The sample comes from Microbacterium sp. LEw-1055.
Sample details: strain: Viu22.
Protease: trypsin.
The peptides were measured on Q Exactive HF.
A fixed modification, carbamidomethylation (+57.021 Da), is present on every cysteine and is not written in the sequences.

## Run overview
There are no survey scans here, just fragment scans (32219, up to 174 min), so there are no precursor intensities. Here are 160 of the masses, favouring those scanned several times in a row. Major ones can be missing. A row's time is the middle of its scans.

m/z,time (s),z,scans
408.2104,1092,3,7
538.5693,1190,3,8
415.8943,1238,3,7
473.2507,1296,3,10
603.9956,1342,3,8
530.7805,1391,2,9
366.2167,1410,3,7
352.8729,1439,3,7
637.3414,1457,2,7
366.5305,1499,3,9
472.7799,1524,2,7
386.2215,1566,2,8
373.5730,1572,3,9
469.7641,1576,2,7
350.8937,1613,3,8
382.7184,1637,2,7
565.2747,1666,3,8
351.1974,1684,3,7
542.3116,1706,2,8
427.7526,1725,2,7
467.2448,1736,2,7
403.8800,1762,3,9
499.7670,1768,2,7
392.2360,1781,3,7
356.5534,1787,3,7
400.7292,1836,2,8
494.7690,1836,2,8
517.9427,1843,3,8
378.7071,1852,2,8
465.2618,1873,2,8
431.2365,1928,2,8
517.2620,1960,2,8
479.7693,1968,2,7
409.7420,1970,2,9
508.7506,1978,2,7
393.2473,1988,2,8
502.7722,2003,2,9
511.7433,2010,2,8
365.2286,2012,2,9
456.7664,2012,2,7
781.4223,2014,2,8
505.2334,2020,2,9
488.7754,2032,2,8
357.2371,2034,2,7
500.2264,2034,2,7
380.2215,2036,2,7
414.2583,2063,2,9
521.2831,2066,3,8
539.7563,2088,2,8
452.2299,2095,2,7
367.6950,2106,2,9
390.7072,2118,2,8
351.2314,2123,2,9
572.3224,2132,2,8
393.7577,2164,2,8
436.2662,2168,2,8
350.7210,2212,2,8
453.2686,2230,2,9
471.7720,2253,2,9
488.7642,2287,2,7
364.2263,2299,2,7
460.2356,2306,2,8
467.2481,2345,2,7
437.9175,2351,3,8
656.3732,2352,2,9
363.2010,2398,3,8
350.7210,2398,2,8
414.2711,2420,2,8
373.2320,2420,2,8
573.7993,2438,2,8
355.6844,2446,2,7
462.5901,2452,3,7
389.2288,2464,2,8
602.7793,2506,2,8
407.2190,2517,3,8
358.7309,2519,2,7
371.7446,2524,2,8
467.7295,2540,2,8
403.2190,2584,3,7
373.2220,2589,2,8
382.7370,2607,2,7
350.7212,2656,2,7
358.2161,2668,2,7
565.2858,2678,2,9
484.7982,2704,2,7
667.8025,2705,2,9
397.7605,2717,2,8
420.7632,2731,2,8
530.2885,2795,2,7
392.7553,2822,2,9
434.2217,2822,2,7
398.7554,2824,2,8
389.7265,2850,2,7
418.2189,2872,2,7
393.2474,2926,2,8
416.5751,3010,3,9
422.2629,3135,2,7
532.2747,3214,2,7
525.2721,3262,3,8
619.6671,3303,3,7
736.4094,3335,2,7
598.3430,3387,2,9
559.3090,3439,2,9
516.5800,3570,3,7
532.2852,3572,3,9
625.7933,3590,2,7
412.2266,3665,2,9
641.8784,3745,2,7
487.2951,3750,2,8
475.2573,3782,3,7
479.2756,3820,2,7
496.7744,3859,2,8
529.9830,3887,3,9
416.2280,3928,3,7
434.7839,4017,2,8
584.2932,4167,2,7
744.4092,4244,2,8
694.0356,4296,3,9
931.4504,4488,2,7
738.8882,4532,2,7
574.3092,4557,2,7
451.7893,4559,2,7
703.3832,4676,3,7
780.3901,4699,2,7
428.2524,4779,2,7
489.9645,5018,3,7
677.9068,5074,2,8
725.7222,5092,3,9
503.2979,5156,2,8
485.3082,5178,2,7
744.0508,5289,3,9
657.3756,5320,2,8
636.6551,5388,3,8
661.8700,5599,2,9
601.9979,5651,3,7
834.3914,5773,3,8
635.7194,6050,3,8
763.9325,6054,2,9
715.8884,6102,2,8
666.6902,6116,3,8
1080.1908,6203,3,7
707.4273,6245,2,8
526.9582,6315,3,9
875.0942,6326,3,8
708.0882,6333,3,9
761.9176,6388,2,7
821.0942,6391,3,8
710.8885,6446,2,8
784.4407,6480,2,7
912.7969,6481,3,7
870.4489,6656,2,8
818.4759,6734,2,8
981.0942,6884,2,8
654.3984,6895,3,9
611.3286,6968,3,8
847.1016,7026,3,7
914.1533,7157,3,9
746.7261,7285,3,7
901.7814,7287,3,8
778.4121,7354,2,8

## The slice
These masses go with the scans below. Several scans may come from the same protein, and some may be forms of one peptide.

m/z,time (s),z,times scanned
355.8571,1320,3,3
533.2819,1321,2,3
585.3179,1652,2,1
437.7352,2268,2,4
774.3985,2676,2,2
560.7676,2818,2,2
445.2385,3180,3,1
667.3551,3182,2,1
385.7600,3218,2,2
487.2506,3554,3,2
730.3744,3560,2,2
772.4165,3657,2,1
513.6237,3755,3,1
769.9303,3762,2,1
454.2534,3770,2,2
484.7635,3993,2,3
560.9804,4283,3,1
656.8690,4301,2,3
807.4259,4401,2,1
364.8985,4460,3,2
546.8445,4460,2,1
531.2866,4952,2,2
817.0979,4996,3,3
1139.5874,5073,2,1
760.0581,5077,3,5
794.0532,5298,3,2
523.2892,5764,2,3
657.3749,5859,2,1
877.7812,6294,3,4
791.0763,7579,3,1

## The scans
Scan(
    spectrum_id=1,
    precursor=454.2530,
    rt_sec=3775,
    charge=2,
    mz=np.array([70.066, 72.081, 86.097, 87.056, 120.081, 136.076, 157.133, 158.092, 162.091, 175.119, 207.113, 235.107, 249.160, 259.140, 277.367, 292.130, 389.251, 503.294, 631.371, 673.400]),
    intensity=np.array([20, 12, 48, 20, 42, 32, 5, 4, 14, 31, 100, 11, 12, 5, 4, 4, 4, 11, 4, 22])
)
Call: SFGLNLTR (confidence 99%)
Peak labels:
175.119 y1
389.251 y3
503.294 y4
673.400 y6
235.107 b2
292.130 b3
158.092 y1-NH3
259.140 y2-NH3
207.113 a2
86.097 L/I immonium
87.056 N immonium
120.081 F immonium

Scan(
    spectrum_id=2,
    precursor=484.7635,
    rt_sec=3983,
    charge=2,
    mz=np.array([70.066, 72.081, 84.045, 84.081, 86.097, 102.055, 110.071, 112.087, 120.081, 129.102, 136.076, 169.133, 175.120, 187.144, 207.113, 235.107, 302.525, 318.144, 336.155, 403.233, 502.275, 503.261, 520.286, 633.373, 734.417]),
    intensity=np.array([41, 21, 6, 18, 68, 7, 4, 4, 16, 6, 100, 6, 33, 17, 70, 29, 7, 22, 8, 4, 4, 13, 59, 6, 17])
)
Call: AYTIPTFR (confidence 99%)
Peak labels:
175.120 y1
520.286 y4
633.373 y5
734.417 y6
235.107 b2
336.155 b3
502.275 y4-H2O
503.261 y4-NH3
318.144 b3-H2O
207.113 a2
70.066 P immonium
86.097 L/I immonium
112.087 R-NH3 immonium
120.081 F immonium
136.076 Y immonium

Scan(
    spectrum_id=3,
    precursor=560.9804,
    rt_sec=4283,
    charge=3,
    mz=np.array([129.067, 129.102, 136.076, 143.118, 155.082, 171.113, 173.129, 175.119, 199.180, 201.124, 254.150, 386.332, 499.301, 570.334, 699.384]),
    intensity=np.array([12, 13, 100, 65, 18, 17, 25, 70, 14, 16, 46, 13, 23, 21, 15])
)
Call: GITVVPGSGTLEAGPAVR (confidence 90%)
Peak labels:
175.119 y1
499.301 y5
570.334 y6
699.384 y7
171.113 b2
254.150 b3-H2O
143.118 a2
129.067 internal AG
155.082 internal PG
173.129 internal TV-CO
201.124 internal TV

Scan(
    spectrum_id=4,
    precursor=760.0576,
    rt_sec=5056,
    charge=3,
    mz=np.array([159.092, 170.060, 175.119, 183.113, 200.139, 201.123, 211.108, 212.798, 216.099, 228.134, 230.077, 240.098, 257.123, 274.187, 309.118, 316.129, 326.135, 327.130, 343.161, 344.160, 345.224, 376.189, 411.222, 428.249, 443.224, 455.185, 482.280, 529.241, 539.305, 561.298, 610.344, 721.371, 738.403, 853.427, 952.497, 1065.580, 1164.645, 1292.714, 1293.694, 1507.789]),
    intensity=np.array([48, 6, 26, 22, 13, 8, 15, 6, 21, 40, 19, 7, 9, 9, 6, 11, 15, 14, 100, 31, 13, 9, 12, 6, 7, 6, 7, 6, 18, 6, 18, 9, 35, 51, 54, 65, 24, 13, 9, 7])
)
Call: LNDLWESQQVLVDQAGHAVR (confidence 99%)
Peak labels:
175.119 y1
274.187 y2
345.224 y3
482.280 y4
539.305 y5
610.344 y6
738.403 y7
853.427 y8
952.497 y9
1065.580 y10
1164.645 y11
1292.714 y12
1507.789 y14
228.134 b2
343.161 b3
721.371 y7-NH3
211.108 b2-NH3
326.135 b3-NH3
200.139 a2
216.099 internal SQ
230.077 internal ND
257.123 internal QQ
316.129 internal WE
443.224 internal SQQV
529.241 internal NDLW
159.092 W immonium

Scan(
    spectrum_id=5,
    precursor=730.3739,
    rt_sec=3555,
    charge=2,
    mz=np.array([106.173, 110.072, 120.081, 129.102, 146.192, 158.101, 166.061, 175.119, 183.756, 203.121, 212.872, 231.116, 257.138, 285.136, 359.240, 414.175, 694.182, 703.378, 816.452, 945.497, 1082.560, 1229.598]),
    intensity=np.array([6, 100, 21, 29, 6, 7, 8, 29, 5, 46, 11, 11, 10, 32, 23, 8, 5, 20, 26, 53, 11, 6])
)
Call: MVFHEITQDAIR (confidence 99%)
Peak labels:
175.119 y1
359.240 y3
703.378 y6
816.452 y7
945.497 y8
1082.560 y9
231.116 b2
203.121 a2
257.138 internal FH-CO
285.136 internal FH
414.175 internal FHE
110.072 H immonium
120.081 F immonium

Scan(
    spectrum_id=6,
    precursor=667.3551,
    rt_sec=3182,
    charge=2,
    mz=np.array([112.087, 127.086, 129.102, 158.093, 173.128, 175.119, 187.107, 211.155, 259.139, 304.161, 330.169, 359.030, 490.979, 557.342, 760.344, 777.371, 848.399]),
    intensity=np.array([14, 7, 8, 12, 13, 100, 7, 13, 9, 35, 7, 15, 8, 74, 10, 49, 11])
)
Call: RVGWYDAPITR (confidence 90%)
Peak labels:
175.119 y1
557.342 y5
777.371 b6
848.399 b7
158.093 y1-NH3
259.139 y2-NH3
760.344 b6-NH3
112.087 R-NH3 immonium

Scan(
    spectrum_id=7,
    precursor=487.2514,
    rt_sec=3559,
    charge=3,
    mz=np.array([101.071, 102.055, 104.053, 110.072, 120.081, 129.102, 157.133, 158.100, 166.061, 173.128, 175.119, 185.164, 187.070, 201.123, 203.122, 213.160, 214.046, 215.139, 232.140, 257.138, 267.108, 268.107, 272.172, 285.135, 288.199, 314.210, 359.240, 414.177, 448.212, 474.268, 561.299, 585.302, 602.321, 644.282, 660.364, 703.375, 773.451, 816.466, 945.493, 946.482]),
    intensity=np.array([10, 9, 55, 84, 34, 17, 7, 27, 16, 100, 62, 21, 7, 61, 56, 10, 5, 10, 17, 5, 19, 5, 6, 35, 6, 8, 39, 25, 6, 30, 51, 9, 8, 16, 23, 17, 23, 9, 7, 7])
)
Same neutral mass as scan 5, in a different charge state and at about the same time. Recurring here: that scan's y1, y3, y6, y7 and y8.
Call: MVFHEITQDAIR (confidence 99%)
Peak labels:
175.119 y1
288.199 y2
359.240 y3
474.268 y4
602.321 y5
703.375 y6
816.466 y7
945.493 y8
644.282 b5
585.302 y5-NH3
203.122 a2
187.070 internal DA
215.139 internal IT
257.138 internal FH-CO
267.108 internal HE
285.135 internal FH
414.177 internal FHE
101.071 Q immonium
102.055 E immonium
104.053 M immonium
110.072 H immonium
120.081 F immonium
Probably mixed in: SILVLSEGR/2 at m/z 487.29, with b2 201.123, y2 232.140, b3 314.210, y4 448.212, y5 561.299, y6 660.364, y7 773.451

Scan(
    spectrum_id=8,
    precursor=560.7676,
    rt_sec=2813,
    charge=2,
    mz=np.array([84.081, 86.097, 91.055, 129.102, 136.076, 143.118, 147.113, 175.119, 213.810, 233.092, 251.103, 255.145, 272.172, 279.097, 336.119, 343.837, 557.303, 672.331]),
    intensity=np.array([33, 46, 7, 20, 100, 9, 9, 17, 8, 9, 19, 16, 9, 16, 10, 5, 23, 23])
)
Call: YDGIDGEVPR (confidence 99%)
Peak labels:
175.119 y1
272.172 y2
557.303 y5
672.331 y6
279.097 b2
336.119 b3
255.145 y2-NH3
251.103 a2
86.097 L/I immonium
136.076 Y immonium

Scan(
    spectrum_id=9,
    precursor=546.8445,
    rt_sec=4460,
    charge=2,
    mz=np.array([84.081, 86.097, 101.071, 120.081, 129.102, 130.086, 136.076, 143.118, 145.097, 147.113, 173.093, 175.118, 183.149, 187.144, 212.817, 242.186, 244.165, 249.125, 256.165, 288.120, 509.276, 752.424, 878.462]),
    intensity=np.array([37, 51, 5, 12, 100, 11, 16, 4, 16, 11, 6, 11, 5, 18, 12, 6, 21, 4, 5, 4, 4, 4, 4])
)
Call: LKVFTFLPK (confidence 99%)
Peak labels:
147.113 y1
244.165 y2
752.424 y6
242.186 b2
129.102 y1-H2O
130.086 y1-NH3
509.276 internal FTFL
84.081 K-NH3 immonium
86.097 L/I immonium
120.081 F immonium

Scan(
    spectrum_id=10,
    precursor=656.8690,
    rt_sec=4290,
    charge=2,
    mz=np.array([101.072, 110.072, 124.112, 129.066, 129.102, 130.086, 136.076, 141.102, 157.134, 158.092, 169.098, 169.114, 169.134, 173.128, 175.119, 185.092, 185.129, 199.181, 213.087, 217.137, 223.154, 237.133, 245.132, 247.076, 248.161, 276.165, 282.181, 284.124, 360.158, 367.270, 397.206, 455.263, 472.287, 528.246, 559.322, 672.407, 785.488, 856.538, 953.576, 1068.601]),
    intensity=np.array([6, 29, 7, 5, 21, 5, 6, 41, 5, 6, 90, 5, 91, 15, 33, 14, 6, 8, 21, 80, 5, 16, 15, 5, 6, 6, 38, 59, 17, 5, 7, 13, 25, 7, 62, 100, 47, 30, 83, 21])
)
Call: IMDPAIISPTVR (confidence 99%)
Peak labels:
175.119 y1
472.287 y4
559.322 y5
672.407 y6
785.488 y7
953.576 y9
1068.601 y10
245.132 b2
360.158 b3
528.246 b5
158.092 y1-NH3
455.263 y4-NH3
217.137 a2
141.102 internal PA-CO
157.134 internal AI-CO
169.098 internal PA
185.092 internal SP
185.129 internal AI
213.087 internal DP
247.076 internal MD
282.181 internal PAI
284.124 internal DPA
397.206 internal DPAI

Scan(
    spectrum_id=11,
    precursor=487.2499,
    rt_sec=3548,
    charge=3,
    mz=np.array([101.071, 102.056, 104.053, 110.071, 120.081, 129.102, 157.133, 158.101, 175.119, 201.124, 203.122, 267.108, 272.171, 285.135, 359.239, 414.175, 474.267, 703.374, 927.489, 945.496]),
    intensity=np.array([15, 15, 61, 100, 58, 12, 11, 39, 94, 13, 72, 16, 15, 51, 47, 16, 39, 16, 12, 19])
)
Same precursor as scan 7 and at about the same time. The peaks in common include scan 7's y1, y3, y4, y6 and y8.
Call: MVFHEITQDAIR (confidence 90%)
Peak labels:
175.119 y1
359.239 y3
474.267 y4
703.374 y6
945.496 y8
927.489 y8-H2O
203.122 a2
267.108 internal HE
285.135 internal FH
414.175 internal FHE
101.071 Q immonium
102.056 E immonium
104.053 M immonium
110.071 H immonium
120.081 F immonium

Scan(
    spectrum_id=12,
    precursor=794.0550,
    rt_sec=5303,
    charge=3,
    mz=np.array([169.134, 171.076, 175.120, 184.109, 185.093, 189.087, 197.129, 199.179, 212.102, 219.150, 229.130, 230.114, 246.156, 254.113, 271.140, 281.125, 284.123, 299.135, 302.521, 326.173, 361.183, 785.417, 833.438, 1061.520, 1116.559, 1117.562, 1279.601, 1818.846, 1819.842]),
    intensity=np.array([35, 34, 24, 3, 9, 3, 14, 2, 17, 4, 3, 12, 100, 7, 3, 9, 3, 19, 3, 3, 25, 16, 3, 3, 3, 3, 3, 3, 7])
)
Call: GATSPVEDFTTGRFEPVLDDAR (confidence 90%)
Peak labels:
175.120 y1
246.156 y2
361.183 y3
785.417 y7
1061.520 y9
230.114 b3
229.130 y2-NH3
212.102 b3-H2O
299.135 b4-H2O
169.134 internal PV-CO
171.076 internal TS-H2O
185.093 internal SP
189.087 internal TS
197.129 internal PV
326.173 internal PVE

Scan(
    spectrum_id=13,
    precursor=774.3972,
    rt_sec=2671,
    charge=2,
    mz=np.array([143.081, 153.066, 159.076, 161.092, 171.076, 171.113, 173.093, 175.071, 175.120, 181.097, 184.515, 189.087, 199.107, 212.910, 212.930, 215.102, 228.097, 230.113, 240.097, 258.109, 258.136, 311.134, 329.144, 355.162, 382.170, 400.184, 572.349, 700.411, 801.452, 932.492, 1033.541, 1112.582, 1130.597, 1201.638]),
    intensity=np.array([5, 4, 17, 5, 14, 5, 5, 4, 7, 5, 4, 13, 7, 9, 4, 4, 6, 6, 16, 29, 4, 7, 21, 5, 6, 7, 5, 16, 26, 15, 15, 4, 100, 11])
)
Call: TSSAAPTMTGAQAVVR (confidence 99%)
Peak labels:
175.120 y1
572.349 y5
700.411 y7
801.452 y8
932.492 y9
1033.541 y10
1130.597 y11
1201.638 y12
189.087 b2
1112.582 y11-H2O
171.076 b2-H2O
258.109 b3-H2O
329.144 b4-H2O
400.184 b5-H2O
161.092 a2
143.081 internal AA
159.076 internal SA
171.113 internal AV
175.071 internal SS
181.097 internal PT-H2O
199.107 internal PT
230.113 internal SAA

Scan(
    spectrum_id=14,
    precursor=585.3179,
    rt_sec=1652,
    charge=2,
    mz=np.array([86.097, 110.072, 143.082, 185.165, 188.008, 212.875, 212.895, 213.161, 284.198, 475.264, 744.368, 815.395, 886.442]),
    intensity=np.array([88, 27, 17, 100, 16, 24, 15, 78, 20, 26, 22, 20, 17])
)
Call: VIAAAGPDAAASR (confidence 90%)
Peak labels:
475.264 y5
744.368 y8
886.442 y10
213.161 b2
284.198 b3
185.165 a2
143.082 internal AA
86.097 L/I immonium

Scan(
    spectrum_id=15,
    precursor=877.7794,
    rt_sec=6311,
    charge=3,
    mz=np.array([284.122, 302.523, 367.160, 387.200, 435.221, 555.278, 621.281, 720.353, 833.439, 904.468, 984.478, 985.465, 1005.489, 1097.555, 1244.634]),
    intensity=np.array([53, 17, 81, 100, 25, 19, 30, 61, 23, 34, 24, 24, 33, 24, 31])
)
Call: EVIHGVSFDIFPGETVAIVGESGSGK (confidence 90%)
Peak labels:
435.221 y5
621.281 y7
720.353 y8
833.439 y9
904.468 y10
984.478 b9
1097.555 b10
1244.634 b11
284.122 internal PGE
555.278 internal PGETVA

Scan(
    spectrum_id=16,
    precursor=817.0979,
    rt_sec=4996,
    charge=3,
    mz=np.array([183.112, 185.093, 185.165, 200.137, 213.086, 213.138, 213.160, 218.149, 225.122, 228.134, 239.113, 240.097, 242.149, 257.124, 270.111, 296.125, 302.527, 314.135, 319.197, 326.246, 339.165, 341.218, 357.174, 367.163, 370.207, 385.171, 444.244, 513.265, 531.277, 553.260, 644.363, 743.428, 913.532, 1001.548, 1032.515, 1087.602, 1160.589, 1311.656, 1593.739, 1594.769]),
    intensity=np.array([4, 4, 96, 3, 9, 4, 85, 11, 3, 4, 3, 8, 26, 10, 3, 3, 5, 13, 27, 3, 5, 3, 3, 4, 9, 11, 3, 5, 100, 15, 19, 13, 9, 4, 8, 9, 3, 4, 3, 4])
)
Call: none found

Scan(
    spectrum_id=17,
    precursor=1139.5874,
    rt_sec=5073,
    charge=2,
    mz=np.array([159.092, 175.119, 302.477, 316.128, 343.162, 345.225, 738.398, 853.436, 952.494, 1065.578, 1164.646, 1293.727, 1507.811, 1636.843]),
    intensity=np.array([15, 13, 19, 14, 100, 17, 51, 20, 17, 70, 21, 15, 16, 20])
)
Same neutral mass as scan 4, at another charge and at about the same time. Shared peaks include that scan's y1, y3, y7, y8, y9, y10, y11 and y14.
Call: LNDLWESQQVLVDQAGHAVR (confidence 99%)
Peak labels:
175.119 y1
345.225 y3
738.398 y7
853.436 y8
952.494 y9
1065.578 y10
1164.646 y11
1507.811 y14
1636.843 y15
343.162 b3
316.128 internal WE
159.092 W immonium

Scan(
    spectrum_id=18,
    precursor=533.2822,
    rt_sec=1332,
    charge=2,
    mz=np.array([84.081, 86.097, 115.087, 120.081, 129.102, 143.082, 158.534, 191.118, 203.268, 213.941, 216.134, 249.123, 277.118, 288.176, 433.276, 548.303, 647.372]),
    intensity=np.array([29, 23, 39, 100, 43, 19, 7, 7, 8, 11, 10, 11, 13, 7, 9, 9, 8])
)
Call: AAFEVDASKK (confidence 90%)
Peak labels:
433.276 y4
548.303 y5
647.372 y6
143.082 b2
129.102 y1-H2O
115.087 a2
216.134 internal SK
249.123 internal FE-CO
277.118 internal FE
84.081 K-NH3 immonium
120.081 F immonium

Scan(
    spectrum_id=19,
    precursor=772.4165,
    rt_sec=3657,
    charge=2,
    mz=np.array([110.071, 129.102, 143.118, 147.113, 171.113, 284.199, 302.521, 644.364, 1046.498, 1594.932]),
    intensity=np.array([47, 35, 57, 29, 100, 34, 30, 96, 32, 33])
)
Call: AVLTLSEGEPVTAEK (confidence 90%)
Peak labels:
147.113 y1
644.364 y6
1046.498 y10
171.113 b2
284.199 b3
129.102 y1-H2O
143.118 a2

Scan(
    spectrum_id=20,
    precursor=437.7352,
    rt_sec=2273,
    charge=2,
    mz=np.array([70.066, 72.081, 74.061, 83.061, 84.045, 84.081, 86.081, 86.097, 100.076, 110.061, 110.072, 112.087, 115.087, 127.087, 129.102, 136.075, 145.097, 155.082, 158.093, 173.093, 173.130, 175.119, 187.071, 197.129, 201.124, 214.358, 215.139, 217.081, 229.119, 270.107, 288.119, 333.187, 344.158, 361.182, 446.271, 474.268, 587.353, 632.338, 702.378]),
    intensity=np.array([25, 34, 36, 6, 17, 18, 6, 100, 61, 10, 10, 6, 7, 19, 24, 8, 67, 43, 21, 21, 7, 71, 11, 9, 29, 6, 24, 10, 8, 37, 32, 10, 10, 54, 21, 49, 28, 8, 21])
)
Call: ATDLLGER (confidence 99%)
Peak labels:
175.119 y1
361.182 y3
474.268 y4
587.353 y5
702.378 y6
173.093 b2
288.119 b3
158.093 y1-NH3
344.158 y3-NH3
155.082 b2-H2O
270.107 b3-H2O
145.097 a2
187.071 internal GE
201.124 internal DL-CO
217.081 internal TD
229.119 internal DL
74.061 T immonium
84.045 E-H2O immonium
86.097 L/I immonium
112.087 R-NH3 immonium

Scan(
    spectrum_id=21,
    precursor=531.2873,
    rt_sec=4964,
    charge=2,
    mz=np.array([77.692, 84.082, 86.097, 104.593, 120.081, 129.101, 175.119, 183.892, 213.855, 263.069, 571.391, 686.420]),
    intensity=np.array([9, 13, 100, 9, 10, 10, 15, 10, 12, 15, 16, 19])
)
Call: M[+15.9949]DIDLGLLR (confidence 99%)
Peak labels:
175.119 y1
571.391 y5
686.420 y6
263.069 b2
86.097 L/I immonium

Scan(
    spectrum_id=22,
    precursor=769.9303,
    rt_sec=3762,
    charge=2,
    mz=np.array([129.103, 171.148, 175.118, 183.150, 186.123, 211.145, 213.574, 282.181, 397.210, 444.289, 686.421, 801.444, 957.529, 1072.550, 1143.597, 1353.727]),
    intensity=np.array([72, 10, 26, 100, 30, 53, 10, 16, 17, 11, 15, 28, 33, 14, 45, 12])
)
Call: GKPLADGVDLEVVAR (confidence 99%)
Peak labels:
175.118 y1
444.289 y4
686.421 y6
801.444 y7
957.529 y9
1072.550 y10
1143.597 y11
1353.727 y13
186.123 b2
183.150 internal PL-CO
211.145 internal PL
282.181 internal PLA

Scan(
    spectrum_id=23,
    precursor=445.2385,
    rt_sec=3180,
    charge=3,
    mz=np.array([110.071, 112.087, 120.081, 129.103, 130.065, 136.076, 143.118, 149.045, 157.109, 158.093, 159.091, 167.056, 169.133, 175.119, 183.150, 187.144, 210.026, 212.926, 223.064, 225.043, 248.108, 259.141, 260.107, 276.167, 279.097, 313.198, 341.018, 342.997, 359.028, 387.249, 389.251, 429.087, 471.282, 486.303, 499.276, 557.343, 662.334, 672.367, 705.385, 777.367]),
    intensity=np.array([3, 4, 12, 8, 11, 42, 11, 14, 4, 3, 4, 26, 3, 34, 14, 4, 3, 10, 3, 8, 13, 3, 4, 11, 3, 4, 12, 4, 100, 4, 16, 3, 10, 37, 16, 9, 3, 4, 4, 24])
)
Same neutral mass as scan 6, in a different charge state and at about the same time. The peaks in common include that scan's b6, y1 and y5.
Call: RVGWYDAPITR (confidence 99%)
Peak labels:
175.119 y1
276.167 y2
389.251 y3
486.303 y4
557.343 y5
672.367 y6
313.198 b3
499.276 b4
662.334 b5
777.367 b6
157.109 y1-H2O
158.093 y1-NH3
259.141 y2-NH3
120.081 b2-NH3^2
471.282 a4
279.097 internal YD
112.087 R-NH3 immonium
136.076 Y immonium
159.091 W immonium

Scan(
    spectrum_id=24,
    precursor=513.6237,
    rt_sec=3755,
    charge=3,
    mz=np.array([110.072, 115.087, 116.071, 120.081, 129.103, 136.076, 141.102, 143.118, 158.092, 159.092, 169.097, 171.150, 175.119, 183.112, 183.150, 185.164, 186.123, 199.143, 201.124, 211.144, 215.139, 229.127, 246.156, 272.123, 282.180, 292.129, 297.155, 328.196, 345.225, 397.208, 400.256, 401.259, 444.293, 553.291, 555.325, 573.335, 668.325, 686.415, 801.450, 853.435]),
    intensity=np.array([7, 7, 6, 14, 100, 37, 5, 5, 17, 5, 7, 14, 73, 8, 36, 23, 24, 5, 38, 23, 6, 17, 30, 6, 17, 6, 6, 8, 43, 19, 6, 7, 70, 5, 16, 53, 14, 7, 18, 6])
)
The same neutral mass as scan 22, at another charge and at about the same time. Shared peaks include that scan's b2, y1, y4, y6 and y7.
Call: GKPLADGVDLEVVAR (confidence 99%)
Peak labels:
175.119 y1
246.156 y2
345.225 y3
444.293 y4
573.335 y5
686.415 y6
801.450 y7
186.123 b2
853.435 b9
158.092 y1-NH3
229.127 y2-NH3
328.196 y3-NH3
555.325 y5-H2O
169.097 b2-NH3
171.150 internal VV-CO
183.150 internal PL-CO
199.143 internal VV
211.144 internal PL
272.123 internal DGV
282.180 internal PLA
397.208 internal PLAD

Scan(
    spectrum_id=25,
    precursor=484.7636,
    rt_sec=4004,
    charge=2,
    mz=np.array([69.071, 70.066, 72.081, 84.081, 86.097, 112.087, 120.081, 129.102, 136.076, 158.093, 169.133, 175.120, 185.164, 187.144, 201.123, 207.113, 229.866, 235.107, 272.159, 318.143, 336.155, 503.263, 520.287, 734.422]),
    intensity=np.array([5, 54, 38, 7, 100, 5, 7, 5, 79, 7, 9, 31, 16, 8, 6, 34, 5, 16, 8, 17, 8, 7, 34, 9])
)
The same precursor as scan 2 and at about the same time. Recurring here: that scan's b2, b3, y1, y4 and y6.
Call: AYTIPTFR (confidence 99%)
Peak labels:
175.120 y1
520.287 y4
734.422 y6
235.107 b2
336.155 b3
158.093 y1-NH3
503.263 y4-NH3
318.143 b3-H2O
207.113 a2
70.066 P immonium
86.097 L/I immonium
112.087 R-NH3 immonium
120.081 F immonium
136.076 Y immonium

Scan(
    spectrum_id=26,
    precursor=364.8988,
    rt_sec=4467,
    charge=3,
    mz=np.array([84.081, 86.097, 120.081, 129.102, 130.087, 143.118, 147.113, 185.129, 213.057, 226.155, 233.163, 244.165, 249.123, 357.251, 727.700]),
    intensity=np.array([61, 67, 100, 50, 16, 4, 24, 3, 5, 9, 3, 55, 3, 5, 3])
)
Call: LKVFTFLPK (confidence 90%)
Peak labels:
147.113 y1
244.165 y2
357.251 y3
129.102 y1-H2O
130.087 y1-NH3
226.155 y2-H2O
249.123 internal FT
84.081 K-NH3 immonium
86.097 L/I immonium
120.081 F immonium

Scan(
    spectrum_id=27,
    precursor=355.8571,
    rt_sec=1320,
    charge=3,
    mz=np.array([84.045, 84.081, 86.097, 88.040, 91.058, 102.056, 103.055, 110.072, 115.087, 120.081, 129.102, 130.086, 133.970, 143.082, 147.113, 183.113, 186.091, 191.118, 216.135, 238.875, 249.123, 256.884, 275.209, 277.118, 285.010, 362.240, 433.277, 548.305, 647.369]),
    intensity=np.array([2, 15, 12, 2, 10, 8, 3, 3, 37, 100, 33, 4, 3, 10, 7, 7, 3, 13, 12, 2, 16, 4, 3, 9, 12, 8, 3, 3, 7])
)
Same neutral mass as scan 18, at another charge and at about the same time. The peaks in common include scan 18's b2, y4, y5 and y6.
Call: AAFEVDASKK (confidence 99%)
Peak labels:
147.113 y1
275.209 y2
362.240 y3
433.277 y4
548.305 y5
647.369 y6
143.082 b2
129.102 y1-H2O
130.086 y1-NH3
115.087 a2
216.135 internal SK
249.123 internal FE-CO
277.118 internal FE
84.045 E-H2O immonium
84.081 K-NH3 immonium
88.040 D immonium
102.056 E immonium
120.081 F immonium

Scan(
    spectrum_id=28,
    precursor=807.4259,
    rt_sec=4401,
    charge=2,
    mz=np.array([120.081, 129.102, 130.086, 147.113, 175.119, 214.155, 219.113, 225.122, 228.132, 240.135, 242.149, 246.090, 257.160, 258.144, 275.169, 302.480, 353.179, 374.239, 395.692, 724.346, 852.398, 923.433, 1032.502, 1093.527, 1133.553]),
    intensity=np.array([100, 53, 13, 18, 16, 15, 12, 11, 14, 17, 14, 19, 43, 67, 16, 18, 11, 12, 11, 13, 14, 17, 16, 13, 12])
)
Call: MNLDHLQAVAFVQK (confidence 99%)
Peak labels:
147.113 y1
275.169 y2
374.239 y3
246.090 b2
724.346 b6
852.398 b7
923.433 b8
1093.527 b10
129.102 y1-H2O
130.086 y1-NH3
257.160 y2-H2O
258.144 y2-NH3
214.155 internal LQ-CO
219.113 internal AF
228.132 internal NL
242.149 internal LQ
120.081 F immonium

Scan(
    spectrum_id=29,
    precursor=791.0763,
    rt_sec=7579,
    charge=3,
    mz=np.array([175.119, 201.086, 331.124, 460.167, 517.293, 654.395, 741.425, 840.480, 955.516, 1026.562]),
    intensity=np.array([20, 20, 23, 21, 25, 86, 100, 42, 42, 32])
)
Call: SDQEVVAFLAEGVADVSPPLTAR (confidence 90%)
Peak labels:
175.119 y1
654.395 y6
741.425 y7
840.480 y8
955.516 y9
1026.562 y10
331.124 b3
460.167 b4
201.086 internal AE

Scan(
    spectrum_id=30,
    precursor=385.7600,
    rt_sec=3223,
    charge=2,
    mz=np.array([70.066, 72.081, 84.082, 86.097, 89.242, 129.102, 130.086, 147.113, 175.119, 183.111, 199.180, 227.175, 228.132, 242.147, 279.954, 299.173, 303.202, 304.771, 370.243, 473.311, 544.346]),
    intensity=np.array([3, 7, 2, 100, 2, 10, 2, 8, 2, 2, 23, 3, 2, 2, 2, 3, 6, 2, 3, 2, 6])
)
Call: LLAGLGVK (confidence 99%)
Peak labels:
147.113 y1
303.202 y3
473.311 y5
544.346 y6
227.175 b2
129.102 y1-H2O
130.086 y1-NH3
199.180 a2
299.173 internal AGLG
72.081 V immonium
84.082 K-NH3 immonium
86.097 L/I immonium

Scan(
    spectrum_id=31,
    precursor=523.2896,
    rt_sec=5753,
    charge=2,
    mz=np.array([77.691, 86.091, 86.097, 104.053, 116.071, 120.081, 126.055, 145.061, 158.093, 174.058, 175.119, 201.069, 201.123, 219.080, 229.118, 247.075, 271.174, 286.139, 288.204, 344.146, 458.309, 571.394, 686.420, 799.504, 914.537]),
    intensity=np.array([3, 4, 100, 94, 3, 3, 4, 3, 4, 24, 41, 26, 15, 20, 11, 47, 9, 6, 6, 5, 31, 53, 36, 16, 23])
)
Relative to scan 21, this peptide measures about 16.00 Da lighter. The peaks in common include that scan's y1, y5 and y6. Shifted by that mass: that scan's b2 to 247.075.
Call: MDIDLGLLR (confidence 99%)
Peak labels:
175.119 y1
288.204 y2
458.309 y4
571.394 y5
686.420 y6
799.504 y7
914.537 y8
247.075 b2
158.093 y1-NH3
271.174 y2-NH3
219.080 a2
201.123 internal DI-CO
229.118 internal DI
286.139 internal DLG
344.146 internal DID
86.097 L/I immonium
104.053 M immonium

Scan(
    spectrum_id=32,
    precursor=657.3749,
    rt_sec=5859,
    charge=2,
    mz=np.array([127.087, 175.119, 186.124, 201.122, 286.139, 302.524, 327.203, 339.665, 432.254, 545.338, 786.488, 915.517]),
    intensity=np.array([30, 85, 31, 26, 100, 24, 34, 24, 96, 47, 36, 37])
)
Call: LGDLEQLIGTVR (confidence 99%)
Peak labels:
175.119 y1
432.254 y4
545.338 y5
786.488 y7
915.517 y8
286.139 b3
201.122 internal TV

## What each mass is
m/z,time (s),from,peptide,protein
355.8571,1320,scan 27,AAFEVDASKK,-
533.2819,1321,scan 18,AAFEVDASKK,-
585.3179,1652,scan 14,VIAAAGPDAAASR,-
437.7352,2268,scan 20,ATDLLGER,Adenylosuccinate synthase (A0ACD4B5X1)
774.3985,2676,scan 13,TSSAAPTMTGAQAVVR,-
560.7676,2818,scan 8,YDGIDGEVPR,-
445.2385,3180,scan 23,RVGWYDAPITR,Adenylosuccinate synthase (A0ACD4B5X1)
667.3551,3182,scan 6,RVGWYDAPITR,Adenylosuccinate synthase (A0ACD4B5X1)
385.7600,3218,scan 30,LLAGLGVK,-
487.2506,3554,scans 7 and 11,MVFHEITQDAIR,-
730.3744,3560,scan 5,MVFHEITQDAIR,-
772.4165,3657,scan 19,AVLTLSEGEPVTAEK,-
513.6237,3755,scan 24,GKPLADGVDLEVVAR,-
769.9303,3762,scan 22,GKPLADGVDLEVVAR,-
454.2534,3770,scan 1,SFGLNLTR,-
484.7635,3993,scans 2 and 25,AYTIPTFR,-
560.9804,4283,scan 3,GITVVPGSGTLEAGPAVR,-
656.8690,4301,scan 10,IMDPAIISPTVR,-
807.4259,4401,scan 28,MNLDHLQAVAFVQK,tpiA
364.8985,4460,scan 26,LKVFTFLPK,-
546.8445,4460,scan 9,LKVFTFLPK,-
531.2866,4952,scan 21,M[+15.9949]DIDLGLLR,-
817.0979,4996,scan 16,unassigned,-
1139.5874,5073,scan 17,LNDLWESQQVLVDQAGHAVR,-
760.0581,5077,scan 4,LNDLWESQQVLVDQAGHAVR,-
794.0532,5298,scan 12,GATSPVEDFTTGRFEPVLDDAR,-
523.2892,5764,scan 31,MDIDLGLLR,-
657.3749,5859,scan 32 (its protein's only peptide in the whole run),LGDLEQLIGTVR,GlnR family transcriptional regulator (A0A2T7WPV2) (rests on one peptide)
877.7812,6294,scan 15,EVIHGVSFDIFPGETVAIVGESGSGK,-
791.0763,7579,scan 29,SDQEVVAFLAEGVADVSPPLTAR,-

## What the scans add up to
- Scans 6, 20 and 23: 2 peptides of Adenylosuccinate synthase (NMQ05_00465, A0ACD4B5X1, Microbacterium maritypicum). These scans cover residues 19-26 and 305-315 of its 428 residues.